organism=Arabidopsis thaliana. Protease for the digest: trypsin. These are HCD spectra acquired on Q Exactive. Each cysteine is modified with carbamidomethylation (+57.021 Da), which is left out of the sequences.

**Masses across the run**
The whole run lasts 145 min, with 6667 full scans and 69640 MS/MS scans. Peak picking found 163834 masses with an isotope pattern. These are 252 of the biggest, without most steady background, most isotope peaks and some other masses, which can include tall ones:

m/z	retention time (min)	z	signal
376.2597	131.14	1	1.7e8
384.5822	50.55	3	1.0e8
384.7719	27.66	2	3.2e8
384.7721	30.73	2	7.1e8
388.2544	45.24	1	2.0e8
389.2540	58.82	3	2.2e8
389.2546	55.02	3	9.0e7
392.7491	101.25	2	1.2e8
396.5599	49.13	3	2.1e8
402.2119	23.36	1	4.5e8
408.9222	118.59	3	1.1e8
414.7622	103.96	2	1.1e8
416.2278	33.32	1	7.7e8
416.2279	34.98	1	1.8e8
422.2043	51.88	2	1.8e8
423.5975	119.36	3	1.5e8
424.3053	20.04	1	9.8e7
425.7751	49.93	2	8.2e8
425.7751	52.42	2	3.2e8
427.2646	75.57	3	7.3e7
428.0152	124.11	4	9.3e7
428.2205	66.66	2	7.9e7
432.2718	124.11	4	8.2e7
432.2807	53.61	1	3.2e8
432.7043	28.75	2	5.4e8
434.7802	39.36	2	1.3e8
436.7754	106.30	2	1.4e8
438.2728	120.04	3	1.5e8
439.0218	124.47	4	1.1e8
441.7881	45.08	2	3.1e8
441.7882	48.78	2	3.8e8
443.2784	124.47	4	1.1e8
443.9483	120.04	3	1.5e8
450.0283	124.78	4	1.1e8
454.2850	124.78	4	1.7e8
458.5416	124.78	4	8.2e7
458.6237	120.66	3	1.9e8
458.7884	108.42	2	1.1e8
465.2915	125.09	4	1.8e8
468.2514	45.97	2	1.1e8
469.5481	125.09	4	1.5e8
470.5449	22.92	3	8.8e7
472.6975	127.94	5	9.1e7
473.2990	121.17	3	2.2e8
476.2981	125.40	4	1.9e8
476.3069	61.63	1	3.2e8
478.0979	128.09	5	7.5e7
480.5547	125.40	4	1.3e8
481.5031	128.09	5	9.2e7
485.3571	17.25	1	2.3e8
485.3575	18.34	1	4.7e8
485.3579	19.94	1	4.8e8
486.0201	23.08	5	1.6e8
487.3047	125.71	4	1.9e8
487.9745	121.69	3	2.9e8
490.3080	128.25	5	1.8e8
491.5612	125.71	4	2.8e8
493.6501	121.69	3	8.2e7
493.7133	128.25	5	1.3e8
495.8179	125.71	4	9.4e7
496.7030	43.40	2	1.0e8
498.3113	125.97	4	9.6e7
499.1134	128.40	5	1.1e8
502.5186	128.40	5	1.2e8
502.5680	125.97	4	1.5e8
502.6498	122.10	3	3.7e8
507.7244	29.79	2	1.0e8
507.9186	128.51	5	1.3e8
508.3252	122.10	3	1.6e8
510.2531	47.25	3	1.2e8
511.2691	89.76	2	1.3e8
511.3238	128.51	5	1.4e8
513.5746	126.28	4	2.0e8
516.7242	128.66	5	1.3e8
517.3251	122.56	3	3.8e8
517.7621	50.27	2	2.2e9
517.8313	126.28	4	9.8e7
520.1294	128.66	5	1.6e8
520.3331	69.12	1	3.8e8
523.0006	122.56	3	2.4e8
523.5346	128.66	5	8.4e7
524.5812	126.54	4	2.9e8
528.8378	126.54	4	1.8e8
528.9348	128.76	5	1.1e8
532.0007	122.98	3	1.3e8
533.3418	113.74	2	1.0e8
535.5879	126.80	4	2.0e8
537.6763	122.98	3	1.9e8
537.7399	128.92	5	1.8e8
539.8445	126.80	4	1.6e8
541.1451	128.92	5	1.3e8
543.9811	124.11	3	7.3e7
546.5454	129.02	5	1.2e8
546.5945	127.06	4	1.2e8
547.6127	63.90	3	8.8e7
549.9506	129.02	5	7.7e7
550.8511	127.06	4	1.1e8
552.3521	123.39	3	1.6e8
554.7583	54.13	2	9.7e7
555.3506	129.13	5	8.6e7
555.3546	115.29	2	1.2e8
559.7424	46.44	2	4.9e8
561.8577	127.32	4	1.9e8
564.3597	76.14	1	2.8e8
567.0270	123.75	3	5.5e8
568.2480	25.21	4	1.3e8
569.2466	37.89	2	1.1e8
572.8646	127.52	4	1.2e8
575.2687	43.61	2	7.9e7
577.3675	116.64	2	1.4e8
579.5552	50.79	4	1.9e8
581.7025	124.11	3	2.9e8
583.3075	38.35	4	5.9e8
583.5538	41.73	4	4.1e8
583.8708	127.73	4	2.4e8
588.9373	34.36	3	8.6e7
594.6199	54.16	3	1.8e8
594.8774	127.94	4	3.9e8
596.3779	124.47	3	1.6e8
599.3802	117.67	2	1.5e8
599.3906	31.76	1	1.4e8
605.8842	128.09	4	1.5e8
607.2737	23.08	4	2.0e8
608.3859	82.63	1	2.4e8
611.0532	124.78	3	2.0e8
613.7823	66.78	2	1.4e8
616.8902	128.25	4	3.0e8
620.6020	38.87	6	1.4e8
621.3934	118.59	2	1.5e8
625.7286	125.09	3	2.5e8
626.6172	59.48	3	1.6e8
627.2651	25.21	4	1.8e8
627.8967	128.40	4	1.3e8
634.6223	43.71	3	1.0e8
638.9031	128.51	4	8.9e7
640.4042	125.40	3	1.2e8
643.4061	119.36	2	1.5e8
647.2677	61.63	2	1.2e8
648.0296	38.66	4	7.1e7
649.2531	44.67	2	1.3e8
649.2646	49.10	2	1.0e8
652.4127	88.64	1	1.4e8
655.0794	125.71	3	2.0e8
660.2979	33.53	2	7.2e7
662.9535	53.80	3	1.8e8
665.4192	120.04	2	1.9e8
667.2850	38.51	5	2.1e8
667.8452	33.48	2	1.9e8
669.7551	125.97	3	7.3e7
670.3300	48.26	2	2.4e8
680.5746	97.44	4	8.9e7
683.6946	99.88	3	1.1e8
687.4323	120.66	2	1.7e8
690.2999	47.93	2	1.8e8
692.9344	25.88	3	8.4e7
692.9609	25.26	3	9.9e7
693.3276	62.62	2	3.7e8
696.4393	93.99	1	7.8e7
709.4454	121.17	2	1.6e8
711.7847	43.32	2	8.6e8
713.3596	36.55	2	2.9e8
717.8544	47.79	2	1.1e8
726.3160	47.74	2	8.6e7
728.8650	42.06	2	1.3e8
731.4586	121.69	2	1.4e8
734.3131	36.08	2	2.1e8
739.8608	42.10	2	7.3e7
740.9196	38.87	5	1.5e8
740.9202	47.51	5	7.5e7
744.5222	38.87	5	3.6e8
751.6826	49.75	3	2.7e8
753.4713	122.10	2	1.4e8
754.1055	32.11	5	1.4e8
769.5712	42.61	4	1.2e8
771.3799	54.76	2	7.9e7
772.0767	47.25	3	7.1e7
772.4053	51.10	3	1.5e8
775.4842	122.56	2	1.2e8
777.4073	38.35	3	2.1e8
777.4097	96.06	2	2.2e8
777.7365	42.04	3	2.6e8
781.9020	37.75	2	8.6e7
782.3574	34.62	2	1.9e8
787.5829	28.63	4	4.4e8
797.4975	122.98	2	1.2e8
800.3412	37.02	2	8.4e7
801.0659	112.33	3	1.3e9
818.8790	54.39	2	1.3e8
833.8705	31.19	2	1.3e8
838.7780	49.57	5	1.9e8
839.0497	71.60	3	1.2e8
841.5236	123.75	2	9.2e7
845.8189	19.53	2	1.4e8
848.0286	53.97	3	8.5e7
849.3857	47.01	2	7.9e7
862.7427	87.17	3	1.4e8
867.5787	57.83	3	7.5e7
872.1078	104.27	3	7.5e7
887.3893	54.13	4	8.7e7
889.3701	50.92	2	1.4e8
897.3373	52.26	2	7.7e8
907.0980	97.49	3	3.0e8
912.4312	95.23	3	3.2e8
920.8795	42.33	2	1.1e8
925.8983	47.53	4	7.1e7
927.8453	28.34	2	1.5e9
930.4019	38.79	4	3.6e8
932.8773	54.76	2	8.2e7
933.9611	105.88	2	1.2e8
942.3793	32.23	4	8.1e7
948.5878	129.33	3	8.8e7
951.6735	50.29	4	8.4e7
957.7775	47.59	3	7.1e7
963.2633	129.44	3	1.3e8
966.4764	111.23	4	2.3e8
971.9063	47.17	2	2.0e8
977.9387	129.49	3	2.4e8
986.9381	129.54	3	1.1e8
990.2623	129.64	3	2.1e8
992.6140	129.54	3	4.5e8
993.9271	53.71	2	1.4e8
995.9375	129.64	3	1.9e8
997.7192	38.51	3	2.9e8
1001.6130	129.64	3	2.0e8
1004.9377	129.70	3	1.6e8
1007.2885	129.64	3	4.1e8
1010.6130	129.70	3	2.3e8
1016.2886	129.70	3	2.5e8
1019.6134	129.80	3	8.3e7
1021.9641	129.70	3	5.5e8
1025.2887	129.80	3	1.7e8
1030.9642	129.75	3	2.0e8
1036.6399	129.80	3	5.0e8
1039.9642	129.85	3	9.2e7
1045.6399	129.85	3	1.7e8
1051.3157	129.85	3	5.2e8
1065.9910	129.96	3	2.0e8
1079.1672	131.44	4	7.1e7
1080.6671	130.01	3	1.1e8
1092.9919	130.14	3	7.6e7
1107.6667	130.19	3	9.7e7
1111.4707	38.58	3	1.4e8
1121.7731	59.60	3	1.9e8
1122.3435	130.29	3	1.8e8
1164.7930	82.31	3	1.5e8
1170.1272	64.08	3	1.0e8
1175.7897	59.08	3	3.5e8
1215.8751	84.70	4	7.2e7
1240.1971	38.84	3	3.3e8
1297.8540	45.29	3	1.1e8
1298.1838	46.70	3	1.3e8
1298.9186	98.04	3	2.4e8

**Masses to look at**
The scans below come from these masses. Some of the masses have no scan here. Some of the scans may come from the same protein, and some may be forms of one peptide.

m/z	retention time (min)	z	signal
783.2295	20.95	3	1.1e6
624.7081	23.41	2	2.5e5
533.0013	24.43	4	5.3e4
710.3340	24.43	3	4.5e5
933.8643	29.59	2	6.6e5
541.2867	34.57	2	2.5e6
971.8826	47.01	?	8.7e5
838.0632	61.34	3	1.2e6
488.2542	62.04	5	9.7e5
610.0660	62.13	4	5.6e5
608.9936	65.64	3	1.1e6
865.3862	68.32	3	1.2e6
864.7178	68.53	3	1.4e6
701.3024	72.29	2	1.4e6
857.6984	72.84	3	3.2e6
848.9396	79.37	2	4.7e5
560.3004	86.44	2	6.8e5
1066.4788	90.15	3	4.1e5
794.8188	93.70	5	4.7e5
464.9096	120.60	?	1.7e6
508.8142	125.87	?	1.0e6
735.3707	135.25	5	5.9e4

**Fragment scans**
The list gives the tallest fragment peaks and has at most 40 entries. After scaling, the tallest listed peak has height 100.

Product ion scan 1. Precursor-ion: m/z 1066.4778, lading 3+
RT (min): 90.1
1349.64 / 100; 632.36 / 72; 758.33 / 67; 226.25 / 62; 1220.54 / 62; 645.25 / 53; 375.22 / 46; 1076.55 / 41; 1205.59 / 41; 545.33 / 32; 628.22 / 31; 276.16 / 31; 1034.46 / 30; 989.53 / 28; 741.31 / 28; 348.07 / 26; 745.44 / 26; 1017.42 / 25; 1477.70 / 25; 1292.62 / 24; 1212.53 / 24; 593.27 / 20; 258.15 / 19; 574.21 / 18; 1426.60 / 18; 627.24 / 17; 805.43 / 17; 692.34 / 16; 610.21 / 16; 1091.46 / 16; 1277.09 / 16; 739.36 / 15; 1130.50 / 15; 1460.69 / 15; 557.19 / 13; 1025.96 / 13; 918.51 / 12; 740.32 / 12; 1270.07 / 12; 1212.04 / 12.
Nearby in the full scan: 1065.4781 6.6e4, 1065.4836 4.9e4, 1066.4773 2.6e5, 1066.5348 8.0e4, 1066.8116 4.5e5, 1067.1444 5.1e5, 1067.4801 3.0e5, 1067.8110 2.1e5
Sequences that fit:
1. DNGSEAAISDGLSCTNQQGSESDEISGLVEK: 99%
Source protein: Calponin-like domain protein (At1g20970, F4HWC3)
Fragment ions:
258.15 → y2-H2O
276.16 → y2
375.22 → y3
545.33 → y5
557.19 → b6-NH3
574.21 → b6
627.24 → b7-H2O
628.22 → b7-NH3
632.36 → y6
645.25 → b7
739.36 → y14²⁺
740.32 → b8-H2O
741.31 → b8-NH3
745.44 → y7
758.33 → b8
1017.42 → b11
1025.96 → y19-NH3²⁺
1034.46 → y19²⁺
1076.55 → y10
1130.50 → b12
1205.59 → y11
1212.04 → y23-NH3²⁺
1220.54 → y23²⁺
1277.09 → y24²⁺
1292.62 → y12
1349.64 → y13
1460.69 → y14-NH3
1477.70 → y14

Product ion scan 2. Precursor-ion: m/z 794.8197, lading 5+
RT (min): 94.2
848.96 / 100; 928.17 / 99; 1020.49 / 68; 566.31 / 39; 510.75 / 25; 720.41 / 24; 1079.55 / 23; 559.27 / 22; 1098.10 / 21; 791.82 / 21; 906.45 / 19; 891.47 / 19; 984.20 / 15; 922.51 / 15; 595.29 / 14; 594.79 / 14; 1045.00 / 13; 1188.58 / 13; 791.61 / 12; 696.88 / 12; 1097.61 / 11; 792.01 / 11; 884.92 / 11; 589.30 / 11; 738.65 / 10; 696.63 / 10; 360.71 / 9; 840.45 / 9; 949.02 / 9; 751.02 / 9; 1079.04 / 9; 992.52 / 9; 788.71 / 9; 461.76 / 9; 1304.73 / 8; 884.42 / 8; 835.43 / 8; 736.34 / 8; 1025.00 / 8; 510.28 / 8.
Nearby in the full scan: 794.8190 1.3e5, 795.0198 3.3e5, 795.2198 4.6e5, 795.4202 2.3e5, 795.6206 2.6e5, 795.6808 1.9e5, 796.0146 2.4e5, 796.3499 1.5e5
Sequences that fit:
1. ARVS(ph)LEGLNPAPAYKEPSITVPGTHPIVQHEILNNK: 90%
Source protein: hypothetical protein (AXX17_At3g04570, A0A384LLQ1)
Fragment ions:
461.76 → b9-H3PO4²⁺
510.28 → b10-H3PO4²⁺
510.75 → b9²⁺
559.27 → b10²⁺
566.31 → y15³⁺
589.30 → int PAYKE
594.79 → b11²⁺
595.29 → b11²⁺+i
736.34 → b6
840.45 → y15-NH3²⁺
848.96 → y15²⁺
906.45 → b8
922.51 → b9-H3PO4
928.17 → y25³⁺
949.02 → y17²⁺
984.20 → y27³⁺
992.52 → b28³⁺
1020.49 → b9
1079.04 → b20-H2O²⁺
1097.61 → y20²⁺
1098.10 → y20²⁺+i
1188.58 → b11
1304.73 → y11

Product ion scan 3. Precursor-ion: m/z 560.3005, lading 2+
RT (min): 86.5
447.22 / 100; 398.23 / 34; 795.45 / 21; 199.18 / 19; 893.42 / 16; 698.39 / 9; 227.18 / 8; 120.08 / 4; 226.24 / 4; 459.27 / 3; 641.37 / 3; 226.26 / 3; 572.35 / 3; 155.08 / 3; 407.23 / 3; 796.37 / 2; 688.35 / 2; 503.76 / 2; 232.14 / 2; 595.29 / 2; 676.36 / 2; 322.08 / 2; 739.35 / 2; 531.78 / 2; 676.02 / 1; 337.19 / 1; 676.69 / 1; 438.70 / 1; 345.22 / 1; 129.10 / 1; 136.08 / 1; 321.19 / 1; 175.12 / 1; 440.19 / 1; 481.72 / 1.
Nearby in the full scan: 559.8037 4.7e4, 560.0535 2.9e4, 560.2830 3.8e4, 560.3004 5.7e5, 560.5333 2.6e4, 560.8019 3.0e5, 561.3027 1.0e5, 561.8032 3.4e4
Sequences that fit:
1. LLPGS(ph)LNLGR: 99%
Source protein: Casein kinase 1-like protein 5 (CKL5, Q9ZUP4)
Fragment ions:
155.08 → int PG
175.12 → y1
199.18 → a2
227.18 → b2
232.14 → y2
321.19 → y6-H3PO4²⁺
322.08 → int PGS(ph)
345.22 → y3
398.23 → y8-H3PO4²⁺
438.70 → y8-NH3²⁺
447.22 → y8²⁺
459.27 → y4
503.76 → y9²⁺
572.35 → y5
641.37 → y6-H3PO4
698.39 → y7-H3PO4
739.35 → y6
795.45 → y8-H3PO4
796.37 → y7
893.42 → y8

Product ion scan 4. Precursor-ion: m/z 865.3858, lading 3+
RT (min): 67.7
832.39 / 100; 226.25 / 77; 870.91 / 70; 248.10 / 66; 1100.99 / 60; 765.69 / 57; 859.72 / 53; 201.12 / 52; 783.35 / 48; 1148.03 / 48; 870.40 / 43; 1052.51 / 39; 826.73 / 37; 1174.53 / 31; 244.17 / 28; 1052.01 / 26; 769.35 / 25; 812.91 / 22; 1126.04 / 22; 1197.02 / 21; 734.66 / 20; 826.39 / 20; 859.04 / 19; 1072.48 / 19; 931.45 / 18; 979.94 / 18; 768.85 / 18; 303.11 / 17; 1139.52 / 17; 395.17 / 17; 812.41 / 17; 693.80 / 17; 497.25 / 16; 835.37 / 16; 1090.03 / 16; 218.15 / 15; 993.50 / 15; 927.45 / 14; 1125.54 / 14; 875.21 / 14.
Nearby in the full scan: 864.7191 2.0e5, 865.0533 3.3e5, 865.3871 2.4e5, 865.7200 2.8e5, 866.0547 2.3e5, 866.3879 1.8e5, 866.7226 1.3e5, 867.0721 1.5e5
Sequences that fit: none found

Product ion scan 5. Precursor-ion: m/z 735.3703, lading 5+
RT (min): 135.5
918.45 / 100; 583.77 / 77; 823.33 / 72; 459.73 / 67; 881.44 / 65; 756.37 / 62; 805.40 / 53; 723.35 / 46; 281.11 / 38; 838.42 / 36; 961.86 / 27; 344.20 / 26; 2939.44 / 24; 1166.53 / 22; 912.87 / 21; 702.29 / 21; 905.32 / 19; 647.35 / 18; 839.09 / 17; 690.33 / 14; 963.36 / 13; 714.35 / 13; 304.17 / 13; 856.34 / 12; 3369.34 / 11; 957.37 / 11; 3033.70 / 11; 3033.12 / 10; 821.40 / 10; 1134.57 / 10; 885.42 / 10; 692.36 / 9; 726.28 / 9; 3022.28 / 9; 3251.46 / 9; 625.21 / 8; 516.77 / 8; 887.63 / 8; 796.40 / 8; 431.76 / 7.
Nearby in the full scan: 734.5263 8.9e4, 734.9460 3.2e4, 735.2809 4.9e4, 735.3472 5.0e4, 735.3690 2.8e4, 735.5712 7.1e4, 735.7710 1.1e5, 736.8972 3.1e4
Sequences that fit: no confident match

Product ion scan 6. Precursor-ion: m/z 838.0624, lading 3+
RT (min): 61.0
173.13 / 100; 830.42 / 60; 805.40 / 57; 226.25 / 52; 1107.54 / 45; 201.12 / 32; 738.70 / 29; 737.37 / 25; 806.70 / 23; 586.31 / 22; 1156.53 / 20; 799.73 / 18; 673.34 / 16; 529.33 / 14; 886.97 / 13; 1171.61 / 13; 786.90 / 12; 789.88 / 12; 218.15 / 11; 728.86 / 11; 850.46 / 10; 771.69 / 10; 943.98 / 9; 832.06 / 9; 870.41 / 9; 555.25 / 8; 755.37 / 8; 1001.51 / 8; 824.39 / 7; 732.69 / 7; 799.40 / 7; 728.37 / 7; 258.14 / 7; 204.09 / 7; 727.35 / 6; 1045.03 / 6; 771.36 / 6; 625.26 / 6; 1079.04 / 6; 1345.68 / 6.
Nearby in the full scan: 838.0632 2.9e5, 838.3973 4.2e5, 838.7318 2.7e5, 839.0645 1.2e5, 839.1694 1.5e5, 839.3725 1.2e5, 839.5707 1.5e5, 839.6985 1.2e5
Sequences that fit:
1. TVGSS(ph)NNISVQSSPSHGYTPTIAK: 60%
2. TVGS(ph)SNNISVQSSPSHGYTPTIAK: 35%
Source protein: hypothetical protein (AXX17_At3g04570, A0A384LLQ1)
Fragment ions (best match):
173.13 → a2
201.12 → b2
218.15 → y2
258.14 → b3
529.33 → y5
586.31 → y11²⁺
673.34 → y13²⁺
728.37 → y14-H2O²⁺
728.86 → y14-NH3²⁺
737.37 → y14²⁺
755.37 → b8-H3PO4
771.36 → y22³⁺
771.69 → y22³⁺+i
786.90 → y15²⁺
805.40 → parent-H3PO4³⁺
830.42 → y16²⁺
832.06 → parent-H2O³⁺
850.46 → y8
886.97 → y17²⁺
943.98 → y18²⁺
1079.04 → y21-H3PO4²⁺
1107.54 → y22-H3PO4²⁺
1156.53 → y22²⁺
1171.61 → y11
1345.68 → y13

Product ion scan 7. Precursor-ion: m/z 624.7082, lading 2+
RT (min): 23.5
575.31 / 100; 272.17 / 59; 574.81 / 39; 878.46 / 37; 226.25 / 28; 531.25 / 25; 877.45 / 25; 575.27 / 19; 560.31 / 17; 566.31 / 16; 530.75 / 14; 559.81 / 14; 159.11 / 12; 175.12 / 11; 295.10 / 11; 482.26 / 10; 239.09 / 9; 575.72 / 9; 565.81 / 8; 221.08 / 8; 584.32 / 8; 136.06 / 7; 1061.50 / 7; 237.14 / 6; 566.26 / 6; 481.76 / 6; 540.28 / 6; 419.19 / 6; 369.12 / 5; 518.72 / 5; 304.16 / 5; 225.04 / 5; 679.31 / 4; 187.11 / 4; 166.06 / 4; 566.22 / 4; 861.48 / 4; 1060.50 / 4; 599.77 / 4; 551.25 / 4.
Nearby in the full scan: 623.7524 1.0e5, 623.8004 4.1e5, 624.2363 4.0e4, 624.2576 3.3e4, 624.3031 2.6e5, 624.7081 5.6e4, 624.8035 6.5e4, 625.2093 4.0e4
Sequences that fit:
1. GDS(ph)DDIM(ox)DER: 90%
Source protein: Transducin/WD40 repeat-like superfamily protein (TWD40-2, F4KIH8)
Fragment ions:
175.12 → y1
304.16 → y2
419.19 → y3
566.22 → y4
575.72 → parent-H3PO4²⁺
679.31 → y5

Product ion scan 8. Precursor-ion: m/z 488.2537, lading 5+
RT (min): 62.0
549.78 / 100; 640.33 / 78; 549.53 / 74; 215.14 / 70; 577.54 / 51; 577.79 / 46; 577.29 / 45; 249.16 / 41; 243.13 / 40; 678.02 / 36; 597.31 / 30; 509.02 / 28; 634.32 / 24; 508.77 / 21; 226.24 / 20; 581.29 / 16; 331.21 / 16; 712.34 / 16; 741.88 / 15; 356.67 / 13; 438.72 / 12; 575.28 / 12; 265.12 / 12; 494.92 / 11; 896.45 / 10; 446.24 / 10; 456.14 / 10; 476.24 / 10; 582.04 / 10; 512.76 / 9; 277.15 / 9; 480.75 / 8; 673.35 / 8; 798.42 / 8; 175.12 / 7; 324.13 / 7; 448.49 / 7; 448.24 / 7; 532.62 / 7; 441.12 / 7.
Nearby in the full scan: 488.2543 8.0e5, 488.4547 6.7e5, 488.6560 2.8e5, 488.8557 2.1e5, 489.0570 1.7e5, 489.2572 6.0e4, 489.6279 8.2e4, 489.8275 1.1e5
Sequences that fit:
1. LEYIEGHIHAIHQAIHEDGVR: 99%
Source protein: Beta-glucosidase 26, peroxisomal (BGLU26, O64883)
Fragment ions:
175.12 → y1
215.14 → a2
243.13 → b2
249.16 → int YI-CO
277.15 → int YI
324.13 → int EGH
331.21 → y3
356.67 → y6²⁺
446.24 → y4
494.92 → y13³⁺
512.76 → y9²⁺
532.62 → y14³⁺
575.28 → y5
581.29 → y10²⁺
597.31 → y16³⁺
640.33 → y17³⁺
673.35 → y12²⁺
678.02 → y18³⁺
712.34 → y6
741.88 → y13²⁺
798.42 → y14²⁺
896.45 → y8

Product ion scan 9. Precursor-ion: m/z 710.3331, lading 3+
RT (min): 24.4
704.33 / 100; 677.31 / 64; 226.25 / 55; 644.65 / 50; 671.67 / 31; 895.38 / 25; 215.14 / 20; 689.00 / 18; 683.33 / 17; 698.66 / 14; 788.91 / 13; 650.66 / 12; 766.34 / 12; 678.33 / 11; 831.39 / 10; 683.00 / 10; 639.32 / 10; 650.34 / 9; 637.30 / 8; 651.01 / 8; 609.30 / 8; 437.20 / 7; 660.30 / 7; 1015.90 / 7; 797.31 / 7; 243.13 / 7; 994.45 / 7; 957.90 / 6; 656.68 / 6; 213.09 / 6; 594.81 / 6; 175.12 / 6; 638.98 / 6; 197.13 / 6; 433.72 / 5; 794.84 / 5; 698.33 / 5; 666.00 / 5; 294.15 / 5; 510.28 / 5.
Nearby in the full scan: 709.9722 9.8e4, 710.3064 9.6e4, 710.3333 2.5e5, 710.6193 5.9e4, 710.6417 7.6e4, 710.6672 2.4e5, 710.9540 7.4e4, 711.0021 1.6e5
Sequences that fit:
1. EIET(ph)PKKQTVEESQQM(ox)K: 90%
Source protein: Calponin-like domain protein (At1g20970, F4HWC3)
Fragment ions:
215.14 → a2
243.13 → b2
294.15 → y2
609.30 → b10-NH3²⁺
637.30 → y5
689.00 → parent-CH4SO³⁺
704.33 → parent-H2O³⁺
766.34 → y6
788.91 → y13²⁺
831.39 → y7-CH4SO
895.38 → y7
994.45 → y8

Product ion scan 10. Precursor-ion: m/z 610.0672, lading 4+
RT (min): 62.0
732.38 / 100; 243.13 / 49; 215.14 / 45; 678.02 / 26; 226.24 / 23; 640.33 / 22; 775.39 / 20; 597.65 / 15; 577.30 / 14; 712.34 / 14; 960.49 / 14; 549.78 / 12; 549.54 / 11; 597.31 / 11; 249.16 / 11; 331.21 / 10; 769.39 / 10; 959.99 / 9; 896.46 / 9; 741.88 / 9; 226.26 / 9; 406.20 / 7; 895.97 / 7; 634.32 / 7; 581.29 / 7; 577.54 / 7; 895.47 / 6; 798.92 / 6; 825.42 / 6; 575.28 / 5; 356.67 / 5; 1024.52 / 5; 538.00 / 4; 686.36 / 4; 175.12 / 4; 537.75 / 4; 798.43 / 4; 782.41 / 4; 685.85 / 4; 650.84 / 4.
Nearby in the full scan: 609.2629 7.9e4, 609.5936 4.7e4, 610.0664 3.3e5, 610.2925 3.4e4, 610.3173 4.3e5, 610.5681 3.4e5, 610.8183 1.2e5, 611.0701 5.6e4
The same neutral mass as scan 8, at another charge and at about the same time. Shared peaks include scan 8's y6²⁺, y8, y10²⁺, y13²⁺, y14²⁺, y16³⁺, y17³⁺ and y18³⁺.
Sequences that fit:
1. LEYIEGHIHAIHQAIHEDGVR: 99%
Source protein: Beta-glucosidase 26, peroxisomal (BGLU26, O64883)
Fragment ions:
175.12 → y1
215.14 → a2
243.13 → b2
331.21 → y3
356.67 → y6²⁺
406.20 → b3
549.54 → y19⁴⁺
549.78 → y19⁴⁺+i
575.28 → y5
581.29 → y10²⁺
597.31 → y16³⁺
597.65 → y16³⁺+i
640.33 → y17³⁺
678.02 → y18³⁺
712.34 → y6
732.38 → y19³⁺
741.88 → y13²⁺
775.39 → y20³⁺
798.43 → y14²⁺
798.92 → y14²⁺+i
825.42 → y7
895.47 → y16²⁺
895.97 → y16²⁺+i
896.46 → y8
959.99 → y17²⁺
960.49 → y17²⁺+i
1024.52 → y9

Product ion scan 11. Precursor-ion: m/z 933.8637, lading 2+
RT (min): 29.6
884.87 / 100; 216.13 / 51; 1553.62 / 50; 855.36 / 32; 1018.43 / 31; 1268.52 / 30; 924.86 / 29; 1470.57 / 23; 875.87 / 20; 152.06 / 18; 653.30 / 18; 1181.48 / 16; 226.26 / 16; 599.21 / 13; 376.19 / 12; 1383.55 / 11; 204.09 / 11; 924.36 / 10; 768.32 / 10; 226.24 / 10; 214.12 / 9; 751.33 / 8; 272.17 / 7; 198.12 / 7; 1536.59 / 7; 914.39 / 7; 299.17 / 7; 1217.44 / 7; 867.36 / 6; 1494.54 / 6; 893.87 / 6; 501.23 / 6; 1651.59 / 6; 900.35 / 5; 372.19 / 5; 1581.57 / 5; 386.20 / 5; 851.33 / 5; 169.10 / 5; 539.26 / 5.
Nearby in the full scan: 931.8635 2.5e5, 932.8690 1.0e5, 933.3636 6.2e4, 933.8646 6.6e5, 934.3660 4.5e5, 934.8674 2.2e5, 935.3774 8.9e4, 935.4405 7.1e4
Sequences that fit:
1. SKT(ph)SDSYYSDNYGGSR: 95%
Source protein: Protein PSK SIMULATOR 2 (PSI2, Q9SA91)
Fragment ions:
198.12 → b2-H2O
216.13 → b2
299.17 → b3-H3PO4
376.19 → y4
386.20 → b4-H3PO4
501.23 → b5-H3PO4
539.26 → y5
599.21 → b5
653.30 → y6
751.33 → b7-H3PO4
768.32 → y7
855.36 → y8
884.87 → parent-H3PO4²⁺
914.39 → b8-H3PO4
924.86 → parent-H2O²⁺
1018.43 → y9
1181.48 → y10
1268.52 → y11
1383.55 → y12
1470.57 → y13
1553.62 → y14-H3PO4
1651.59 → y14

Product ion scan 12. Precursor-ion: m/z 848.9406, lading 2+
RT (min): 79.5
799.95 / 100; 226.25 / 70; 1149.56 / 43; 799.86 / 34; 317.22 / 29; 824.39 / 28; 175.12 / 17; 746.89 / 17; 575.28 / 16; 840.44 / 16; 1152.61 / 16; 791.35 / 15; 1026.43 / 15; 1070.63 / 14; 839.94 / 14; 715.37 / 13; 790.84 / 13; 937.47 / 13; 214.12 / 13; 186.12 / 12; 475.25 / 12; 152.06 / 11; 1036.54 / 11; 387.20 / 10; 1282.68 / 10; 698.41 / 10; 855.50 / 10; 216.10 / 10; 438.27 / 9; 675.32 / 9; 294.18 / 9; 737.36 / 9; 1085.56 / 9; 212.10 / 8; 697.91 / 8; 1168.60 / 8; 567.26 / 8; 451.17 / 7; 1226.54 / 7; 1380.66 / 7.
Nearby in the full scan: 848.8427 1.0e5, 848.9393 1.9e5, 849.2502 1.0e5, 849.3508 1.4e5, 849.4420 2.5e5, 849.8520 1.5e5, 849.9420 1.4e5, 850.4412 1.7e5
Sequences that fit:
1. FGPNLSKS(ph)QELVGLK: 80%
2. FGPNLS(ph)KSQELVGLK: 10%
Source protein: Protein PSK SIMULATOR 2 (PSI2, Q9SA91)
Fragment ions (best match):
317.22 → y3
697.91 → y13-H3PO4²⁺
698.41 → y13-H3PO4²⁺+i
746.89 → y13²⁺
799.95 → parent-H3PO4²⁺
839.94 → parent-H2O²⁺
840.44 → parent-NH3²⁺
855.50 → y8-H3PO4
1070.63 → y10-H3PO4
1168.60 → y10
1282.68 → b12-H3PO4
1380.66 → b12

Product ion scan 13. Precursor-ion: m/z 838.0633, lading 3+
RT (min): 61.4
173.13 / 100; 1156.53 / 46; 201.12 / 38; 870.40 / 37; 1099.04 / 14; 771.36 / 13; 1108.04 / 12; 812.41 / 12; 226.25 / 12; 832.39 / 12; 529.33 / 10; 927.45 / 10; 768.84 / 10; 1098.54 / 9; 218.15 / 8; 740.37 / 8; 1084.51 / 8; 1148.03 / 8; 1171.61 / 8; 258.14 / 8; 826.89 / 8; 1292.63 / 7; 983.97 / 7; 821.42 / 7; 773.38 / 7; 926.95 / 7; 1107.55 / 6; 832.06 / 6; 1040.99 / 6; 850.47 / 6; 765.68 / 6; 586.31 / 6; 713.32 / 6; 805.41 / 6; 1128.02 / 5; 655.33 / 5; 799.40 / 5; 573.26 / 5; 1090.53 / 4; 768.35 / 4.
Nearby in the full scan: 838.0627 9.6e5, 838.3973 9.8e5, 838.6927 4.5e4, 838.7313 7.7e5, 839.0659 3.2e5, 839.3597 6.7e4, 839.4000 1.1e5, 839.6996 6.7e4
Sequences that fit:
1. TVGSSNNISVQSS(ph)PSHGYTPTIAK: 75%
2. TVGSSNNISVQS(ph)SPSHGYTPTIAK: 20%
Source protein: hypothetical protein (AXX17_At3g04570, A0A384LLQ1)
Fragment ions (best match):
173.13 → a2
201.12 → b2
218.15 → y2
258.14 → b3
529.33 → y5
586.31 → y11²⁺
713.32 → y13²⁺
768.35 → y14-H2O²⁺
768.84 → y14-NH3²⁺
771.36 → y22³⁺
773.38 → b8
805.41 → parent-H3PO4³⁺
821.42 → y16-H3PO4²⁺
826.89 → y15²⁺
832.06 → parent-H2O³⁺
832.39 → parent-NH3³⁺
850.47 → y8
870.40 → y16²⁺
926.95 → y17²⁺
927.45 → y17²⁺+i
983.97 → y18²⁺
1040.99 → y19²⁺
1084.51 → y20²⁺
1099.04 → b22-H3PO4²⁺
1107.55 → y22-H3PO4²⁺
1108.04 → y22-H3PO4²⁺+i
1128.02 → y21²⁺
1148.03 → b22²⁺
1156.53 → y22²⁺
1171.61 → y11

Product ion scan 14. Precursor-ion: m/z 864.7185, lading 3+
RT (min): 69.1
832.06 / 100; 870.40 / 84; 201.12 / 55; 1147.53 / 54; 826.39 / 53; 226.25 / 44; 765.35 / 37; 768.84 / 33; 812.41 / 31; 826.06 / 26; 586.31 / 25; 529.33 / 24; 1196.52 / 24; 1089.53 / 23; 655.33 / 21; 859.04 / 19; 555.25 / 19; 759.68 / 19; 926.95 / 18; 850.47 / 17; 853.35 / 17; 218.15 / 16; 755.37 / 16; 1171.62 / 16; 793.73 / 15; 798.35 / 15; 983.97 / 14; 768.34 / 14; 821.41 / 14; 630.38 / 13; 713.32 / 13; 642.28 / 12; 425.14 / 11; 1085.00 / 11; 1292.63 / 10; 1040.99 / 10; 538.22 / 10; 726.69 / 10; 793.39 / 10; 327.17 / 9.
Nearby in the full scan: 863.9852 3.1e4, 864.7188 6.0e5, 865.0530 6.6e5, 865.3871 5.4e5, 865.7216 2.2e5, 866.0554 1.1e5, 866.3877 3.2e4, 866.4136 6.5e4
Sequences that fit:
1. TVGS(ph)SNNISVQSS(ph)PSHGYTPTIAK: 40%
2. TVGSS(ph)NNISVQSS(ph)PSHGYTPTIAK: 30%
3. TVGS(ph)SNNISVQS(ph)SPSHGYTPTIAK: 15%
4. TVGSS(ph)NNISVQS(ph)SPSHGYTPTIAK: 10%
Source protein: hypothetical protein (AXX17_At3g04570, A0A384LLQ1)
Fragment ions (best match):
201.12 → b2
218.15 → y2
327.17 → b4-H3PO4
425.14 → b4
529.33 → y5
586.31 → y11²⁺
630.38 → y6
642.28 → b7-H3PO4
713.32 → y13²⁺
755.37 → b8-H3PO4
768.34 → y14-H2O²⁺
768.84 → y14-NH3²⁺
821.41 → y16-H3PO4²⁺
832.06 → parent-H3PO4³⁺
850.47 → y8
853.35 → b8
859.04 → parent-NH3³⁺
870.40 → y16²⁺
926.95 → y17²⁺
983.97 → y18²⁺
1040.99 → y19²⁺
1147.53 → y22-H3PO4²⁺
1171.62 → y11
1196.52 → y22²⁺

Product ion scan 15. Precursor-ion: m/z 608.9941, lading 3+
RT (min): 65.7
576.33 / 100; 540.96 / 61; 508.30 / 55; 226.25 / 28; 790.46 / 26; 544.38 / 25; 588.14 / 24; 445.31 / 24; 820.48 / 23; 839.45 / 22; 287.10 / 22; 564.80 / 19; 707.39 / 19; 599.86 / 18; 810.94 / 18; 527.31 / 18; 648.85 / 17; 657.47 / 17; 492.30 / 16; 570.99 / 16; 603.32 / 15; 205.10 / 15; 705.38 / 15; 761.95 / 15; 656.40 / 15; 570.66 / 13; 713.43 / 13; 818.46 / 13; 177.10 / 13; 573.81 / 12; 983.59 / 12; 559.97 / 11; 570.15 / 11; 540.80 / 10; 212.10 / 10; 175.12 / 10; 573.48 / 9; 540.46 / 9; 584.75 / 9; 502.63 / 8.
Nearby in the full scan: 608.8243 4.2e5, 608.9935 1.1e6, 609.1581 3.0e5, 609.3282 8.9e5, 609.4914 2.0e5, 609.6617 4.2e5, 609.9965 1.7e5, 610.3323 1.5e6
Sequences that fit:
1. FGPNLSKS(ph)QELVGLKK: 95%
Source protein: Protein PSK SIMULATOR 2 (PSI2, Q9SA91)
Fragment ions:
177.10 → a2
205.10 → b2
212.10 → int PN
445.31 → y4
492.30 → y9-H3PO4²⁺
540.96 → y14³⁺
544.38 → y5
559.97 → y15³⁺
576.33 → parent-H3PO4³⁺
584.75 → b10²⁺
599.86 → y11-H3PO4²⁺
603.32 → parent-NH3³⁺
648.85 → y11²⁺
656.40 → y12-H3PO4²⁺
657.47 → y6
705.38 → y12²⁺
713.43 → y13-H3PO4²⁺
761.95 → y14-H3PO4²⁺
790.46 → y15-H3PO4²⁺
810.94 → y14²⁺
839.45 → y15²⁺
983.59 → y9-H3PO4

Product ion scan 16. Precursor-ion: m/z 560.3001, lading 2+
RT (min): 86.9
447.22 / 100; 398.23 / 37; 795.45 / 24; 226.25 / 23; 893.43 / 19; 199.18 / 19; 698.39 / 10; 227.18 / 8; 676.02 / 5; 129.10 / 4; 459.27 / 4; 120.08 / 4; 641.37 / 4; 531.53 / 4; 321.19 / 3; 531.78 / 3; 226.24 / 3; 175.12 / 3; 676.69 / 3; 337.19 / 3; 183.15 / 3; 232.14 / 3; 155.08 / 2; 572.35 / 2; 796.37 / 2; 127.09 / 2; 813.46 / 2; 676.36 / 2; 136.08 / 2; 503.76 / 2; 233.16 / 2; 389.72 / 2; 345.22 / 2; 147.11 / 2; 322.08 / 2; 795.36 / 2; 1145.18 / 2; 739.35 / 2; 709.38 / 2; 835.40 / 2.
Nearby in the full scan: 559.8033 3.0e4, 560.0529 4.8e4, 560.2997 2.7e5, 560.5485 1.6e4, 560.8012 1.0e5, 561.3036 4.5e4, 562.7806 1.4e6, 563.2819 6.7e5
The same precursor as scan 3 and at about the same time. Recurring here: scan 3's y3, y4, y5, y6, y7, y8, y8²⁺ and y9²⁺.
Sequences that fit:
1. LLPGS(ph)LNLGR: 99%
Source protein: Casein kinase 1-like protein 5 (CKL5, Q9ZUP4)
Fragment ions:
127.09 → int PG-CO
155.08 → int PG
175.12 → y1
199.18 → a2
227.18 → b2
232.14 → y2
321.19 → y6-H3PO4²⁺
322.08 → int PGS(ph)
345.22 → y3
398.23 → y8-H3PO4²⁺
447.22 → y8²⁺
459.27 → y4
503.76 → y9²⁺
572.35 → y5
641.37 → y6-H3PO4
698.39 → y7-H3PO4
739.35 → y6
795.45 → y8-H3PO4
796.37 → y7
893.43 → y8

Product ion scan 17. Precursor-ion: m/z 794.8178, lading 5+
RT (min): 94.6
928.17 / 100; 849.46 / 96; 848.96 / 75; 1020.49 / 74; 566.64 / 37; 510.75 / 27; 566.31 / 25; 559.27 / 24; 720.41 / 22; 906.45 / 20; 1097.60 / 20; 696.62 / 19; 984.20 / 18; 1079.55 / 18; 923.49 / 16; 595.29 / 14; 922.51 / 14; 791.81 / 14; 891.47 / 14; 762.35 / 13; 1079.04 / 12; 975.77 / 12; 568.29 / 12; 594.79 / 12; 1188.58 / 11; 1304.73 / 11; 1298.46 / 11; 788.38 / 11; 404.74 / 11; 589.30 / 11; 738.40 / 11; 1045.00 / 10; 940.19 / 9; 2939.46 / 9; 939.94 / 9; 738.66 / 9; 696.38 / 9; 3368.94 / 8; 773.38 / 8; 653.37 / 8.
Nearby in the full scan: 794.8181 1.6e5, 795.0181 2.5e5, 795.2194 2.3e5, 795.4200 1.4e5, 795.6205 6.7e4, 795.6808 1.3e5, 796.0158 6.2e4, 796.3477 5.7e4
The same precursor as scan 2 and at about the same time. The peaks in common include that scan's b11, b11²⁺, y11, y15²⁺, y15³⁺, y20²⁺, y25³⁺ and y27³⁺.
Sequences that fit:
1. ARVS(ph)LEGLNPAPAYKEPSITVPGTHPIVQHEILNNK: 60%
Source protein: hypothetical protein (AXX17_At3g04570, A0A384LLQ1), if the peptide is right
Fragment ions:
404.74 → b8-H3PO4²⁺
510.75 → b9²⁺
559.27 → b10²⁺
566.31 → y15³⁺
566.64 → y15³⁺+i
589.30 → int PAYKE
594.79 → b11²⁺
595.29 → b11²⁺+i
848.96 → y15²⁺
849.46 → y7-H2O
906.45 → b8
922.51 → b9-H3PO4
928.17 → y25³⁺
984.20 → y27³⁺
1020.49 → b9
1079.04 → b20-H2O²⁺
1079.55 → b20-H2O²⁺+i
1097.60 → y20²⁺
1188.58 → b11
1304.73 → y11

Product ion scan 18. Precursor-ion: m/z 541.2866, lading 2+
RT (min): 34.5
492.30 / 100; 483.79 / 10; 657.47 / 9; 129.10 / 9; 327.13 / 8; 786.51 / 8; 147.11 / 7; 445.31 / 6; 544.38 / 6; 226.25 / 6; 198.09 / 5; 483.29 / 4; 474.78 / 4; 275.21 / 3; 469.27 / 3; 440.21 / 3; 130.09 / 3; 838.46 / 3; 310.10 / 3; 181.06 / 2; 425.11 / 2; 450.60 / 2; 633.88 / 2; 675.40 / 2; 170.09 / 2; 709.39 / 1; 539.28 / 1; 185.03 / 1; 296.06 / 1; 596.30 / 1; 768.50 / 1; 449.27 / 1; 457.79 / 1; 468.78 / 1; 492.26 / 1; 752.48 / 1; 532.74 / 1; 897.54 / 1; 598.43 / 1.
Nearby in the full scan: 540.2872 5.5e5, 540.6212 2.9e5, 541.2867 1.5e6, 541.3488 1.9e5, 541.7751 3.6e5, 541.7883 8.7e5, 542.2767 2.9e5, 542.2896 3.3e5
Relative to scan 15, the neutral mass is about 743.40 Da lighter. The peaks in common include scan 15's y4, y5 and y6.
Sequences that fit:
1. S(ph)QELVGLKK: 99%
Source protein: Protein PSK SIMULATOR 2 (PSI2, Q9SA91)
Fragment ions:
129.10 → y1-H2O
130.09 → y1-NH3
147.11 → y1
198.09 → b2-H3PO4
275.21 → y2
296.06 → b2
327.13 → b3-H3PO4
425.11 → b3
440.21 → b4-H3PO4
445.31 → y4
449.27 → y8-NH3²⁺
457.79 → y8²⁺
492.30 → parent-H3PO4²⁺
539.28 → b5-H3PO4
544.38 → y5
596.30 → b6-H3PO4
657.47 → y6
709.39 → b7-H3PO4
768.50 → y7-H2O
786.51 → y7
897.54 → y8-NH3

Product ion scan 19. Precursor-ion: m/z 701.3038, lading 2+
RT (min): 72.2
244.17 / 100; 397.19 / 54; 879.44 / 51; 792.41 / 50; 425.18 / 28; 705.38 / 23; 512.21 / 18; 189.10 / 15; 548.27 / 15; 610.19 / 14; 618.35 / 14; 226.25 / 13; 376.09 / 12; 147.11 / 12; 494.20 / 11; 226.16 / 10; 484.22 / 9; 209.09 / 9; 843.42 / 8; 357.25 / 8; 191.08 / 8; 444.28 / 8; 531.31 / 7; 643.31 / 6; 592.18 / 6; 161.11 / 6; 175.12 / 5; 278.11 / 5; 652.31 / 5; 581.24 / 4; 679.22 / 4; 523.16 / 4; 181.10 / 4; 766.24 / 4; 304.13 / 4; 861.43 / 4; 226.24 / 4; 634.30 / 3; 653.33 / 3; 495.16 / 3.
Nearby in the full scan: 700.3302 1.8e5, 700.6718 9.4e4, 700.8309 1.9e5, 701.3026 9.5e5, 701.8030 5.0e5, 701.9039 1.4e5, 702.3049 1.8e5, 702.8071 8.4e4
Sequences that fit:
1. (pyro)-QPS(ph)FSSSSSSLPK: 99%
Source protein: Protein TIFY 10A (TIFY10A, Q9LMA8)
Fragment ions:
147.11 → y1
181.10 → a2
191.08 → b2-H2O
209.09 → b2
226.16 → y2-H2O
244.17 → y2
278.11 → b3-H3PO4
357.25 → y3
376.09 → b3
425.18 → b4-H3PO4
444.28 → y4
495.16 → a4
512.21 → b5-H3PO4
523.16 → b4
531.31 → y5
548.27 → y11-H3PO4²⁺
592.18 → b5-H2O
610.19 → b5
618.35 → y6
652.31 → parent-H3PO4²⁺
679.22 → b6-H2O
705.38 → y7
766.24 → b7-H2O
792.41 → y8
861.43 → y9-H2O
879.44 → y9

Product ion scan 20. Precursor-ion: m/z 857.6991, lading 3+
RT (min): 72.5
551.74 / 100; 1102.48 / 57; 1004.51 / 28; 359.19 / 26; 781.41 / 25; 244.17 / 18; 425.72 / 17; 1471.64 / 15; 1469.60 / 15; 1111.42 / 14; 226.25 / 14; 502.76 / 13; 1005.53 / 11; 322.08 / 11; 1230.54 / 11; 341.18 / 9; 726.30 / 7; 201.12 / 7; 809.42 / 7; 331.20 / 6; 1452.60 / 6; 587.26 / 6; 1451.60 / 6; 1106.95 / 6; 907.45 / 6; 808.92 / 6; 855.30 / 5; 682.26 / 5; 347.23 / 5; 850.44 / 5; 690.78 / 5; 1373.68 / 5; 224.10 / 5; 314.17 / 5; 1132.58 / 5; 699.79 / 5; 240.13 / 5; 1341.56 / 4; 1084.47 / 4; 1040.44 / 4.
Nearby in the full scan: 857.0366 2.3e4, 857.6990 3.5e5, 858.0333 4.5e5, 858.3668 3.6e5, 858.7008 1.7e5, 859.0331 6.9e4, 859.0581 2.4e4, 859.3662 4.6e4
Sequences that fit: unassigned

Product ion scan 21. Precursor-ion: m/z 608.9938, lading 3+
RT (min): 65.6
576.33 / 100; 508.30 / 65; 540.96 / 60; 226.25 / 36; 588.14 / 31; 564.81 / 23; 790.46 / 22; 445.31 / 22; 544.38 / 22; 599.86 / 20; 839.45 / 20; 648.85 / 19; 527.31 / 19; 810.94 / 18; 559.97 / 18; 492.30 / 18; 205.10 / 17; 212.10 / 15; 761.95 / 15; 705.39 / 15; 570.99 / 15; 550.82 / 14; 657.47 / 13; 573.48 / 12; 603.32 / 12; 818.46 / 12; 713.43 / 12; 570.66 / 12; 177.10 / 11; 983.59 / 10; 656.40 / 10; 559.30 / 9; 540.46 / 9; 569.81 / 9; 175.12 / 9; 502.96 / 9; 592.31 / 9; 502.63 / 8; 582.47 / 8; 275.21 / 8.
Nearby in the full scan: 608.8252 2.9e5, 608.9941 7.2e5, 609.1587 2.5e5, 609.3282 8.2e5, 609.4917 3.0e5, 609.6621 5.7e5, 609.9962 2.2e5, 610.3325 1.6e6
Same precursor as scan 15 and at about the same time. Shared peaks include scan 15's y5, y6, y11²⁺, y12²⁺, y14²⁺, y14³⁺, y15²⁺ and y15³⁺.
Sequences that fit:
1. FGPNLSKS(ph)QELVGLKK: 95%
2. FGPNLS(ph)KSQELVGLKK: 5%
Source protein: Protein PSK SIMULATOR 2 (PSI2, Q9SA91)
Fragment ions (best match):
177.10 → a2
205.10 → b2
212.10 → int PN
275.21 → y2
445.31 → y4
492.30 → y9-H3PO4²⁺
540.96 → y14³⁺
544.38 → y5
559.97 → y15³⁺
576.33 → parent-H3PO4³⁺
592.31 → b11-H3PO4²⁺
599.86 → y11-H3PO4²⁺
603.32 → parent-NH3³⁺
648.85 → y11²⁺
656.40 → y12-H3PO4²⁺
657.47 → y6
705.39 → y12²⁺
713.43 → y13-H3PO4²⁺
761.95 → y14-H3PO4²⁺
790.46 → y15-H3PO4²⁺
810.94 → y14²⁺
839.45 → y15²⁺
983.59 → y9-H3PO4

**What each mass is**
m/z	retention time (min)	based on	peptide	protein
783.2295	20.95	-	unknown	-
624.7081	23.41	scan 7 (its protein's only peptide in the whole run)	GDS(ph)DDIM(ox)DER	TWD40-2 (rests on one peptide)
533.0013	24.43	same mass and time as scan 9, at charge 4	EIET(ph)PKKQTVEESQQM(ox)K	Calponin-like domain protein (F4HWC3)
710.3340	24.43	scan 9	EIET(ph)PKKQTVEESQQM(ox)K	Calponin-like domain protein (F4HWC3)
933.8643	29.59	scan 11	SKT(ph)SDSYYSDNYGGSR	PSI2
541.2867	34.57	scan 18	S(ph)QELVGLKK	PSI2
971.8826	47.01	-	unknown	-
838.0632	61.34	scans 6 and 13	TVGSSNNISVQSS(ph)PSHGYTPTIAK (site uncertain)	hypothetical protein (A0A384LLQ1)
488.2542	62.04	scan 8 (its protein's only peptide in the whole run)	LEYIEGHIHAIHQAIHEDGVR	BGLU26 (rests on one peptide)
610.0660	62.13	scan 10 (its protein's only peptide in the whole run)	LEYIEGHIHAIHQAIHEDGVR	BGLU26 (rests on one peptide)
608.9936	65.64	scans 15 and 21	FGPNLSKS(ph)QELVGLKK	PSI2
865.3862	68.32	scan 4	unknown	-
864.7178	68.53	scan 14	TVGS(ph)SNNISVQSS(ph)PSHGYTPTIAK (site uncertain)	hypothetical protein (A0A384LLQ1)
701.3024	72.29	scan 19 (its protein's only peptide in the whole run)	(pyro)-QPS(ph)FSSSSSSLPK	TIFY10A (rests on one peptide)
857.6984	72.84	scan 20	unknown	-
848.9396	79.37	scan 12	FGPNLSKS(ph)QELVGLK (site uncertain)	PSI2
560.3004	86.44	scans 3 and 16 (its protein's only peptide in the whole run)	LLPGS(ph)LNLGR	CKL5 (rests on one peptide)
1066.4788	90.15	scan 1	DNGSEAAISDGLSCTNQQGSESDEISGLVEK	Calponin-like domain protein (F4HWC3)
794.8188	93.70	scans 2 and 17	ARVS(ph)LEGLNPAPAYKEPSITVPGTHPIVQHEILNNK	hypothetical protein (A0A384LLQ1)
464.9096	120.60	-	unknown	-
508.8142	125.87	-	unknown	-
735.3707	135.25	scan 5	unknown	-

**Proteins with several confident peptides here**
- Scans 1 and 9: 2 peptides of Calponin-like domain protein (At1g20970, F4HWC3). These scans cover residues 454-484 and 1284-1300 of its 1364 residues.
- Scans 2, 6, 13 and 14: 2 peptides of hypothetical protein (AXX17_At3g04570, A0A384LLQ1). These scans cover residues 187-210 and 390-425 of its 753 residues. Scan 17 may belong here too.
- Scans 11, 12, 15, 18 and 21: 4 peptides of Protein PSK SIMULATOR 2 (PSI2, Q9SA91). These scans cover residues 39-54 and 558-573 of its 615 residues.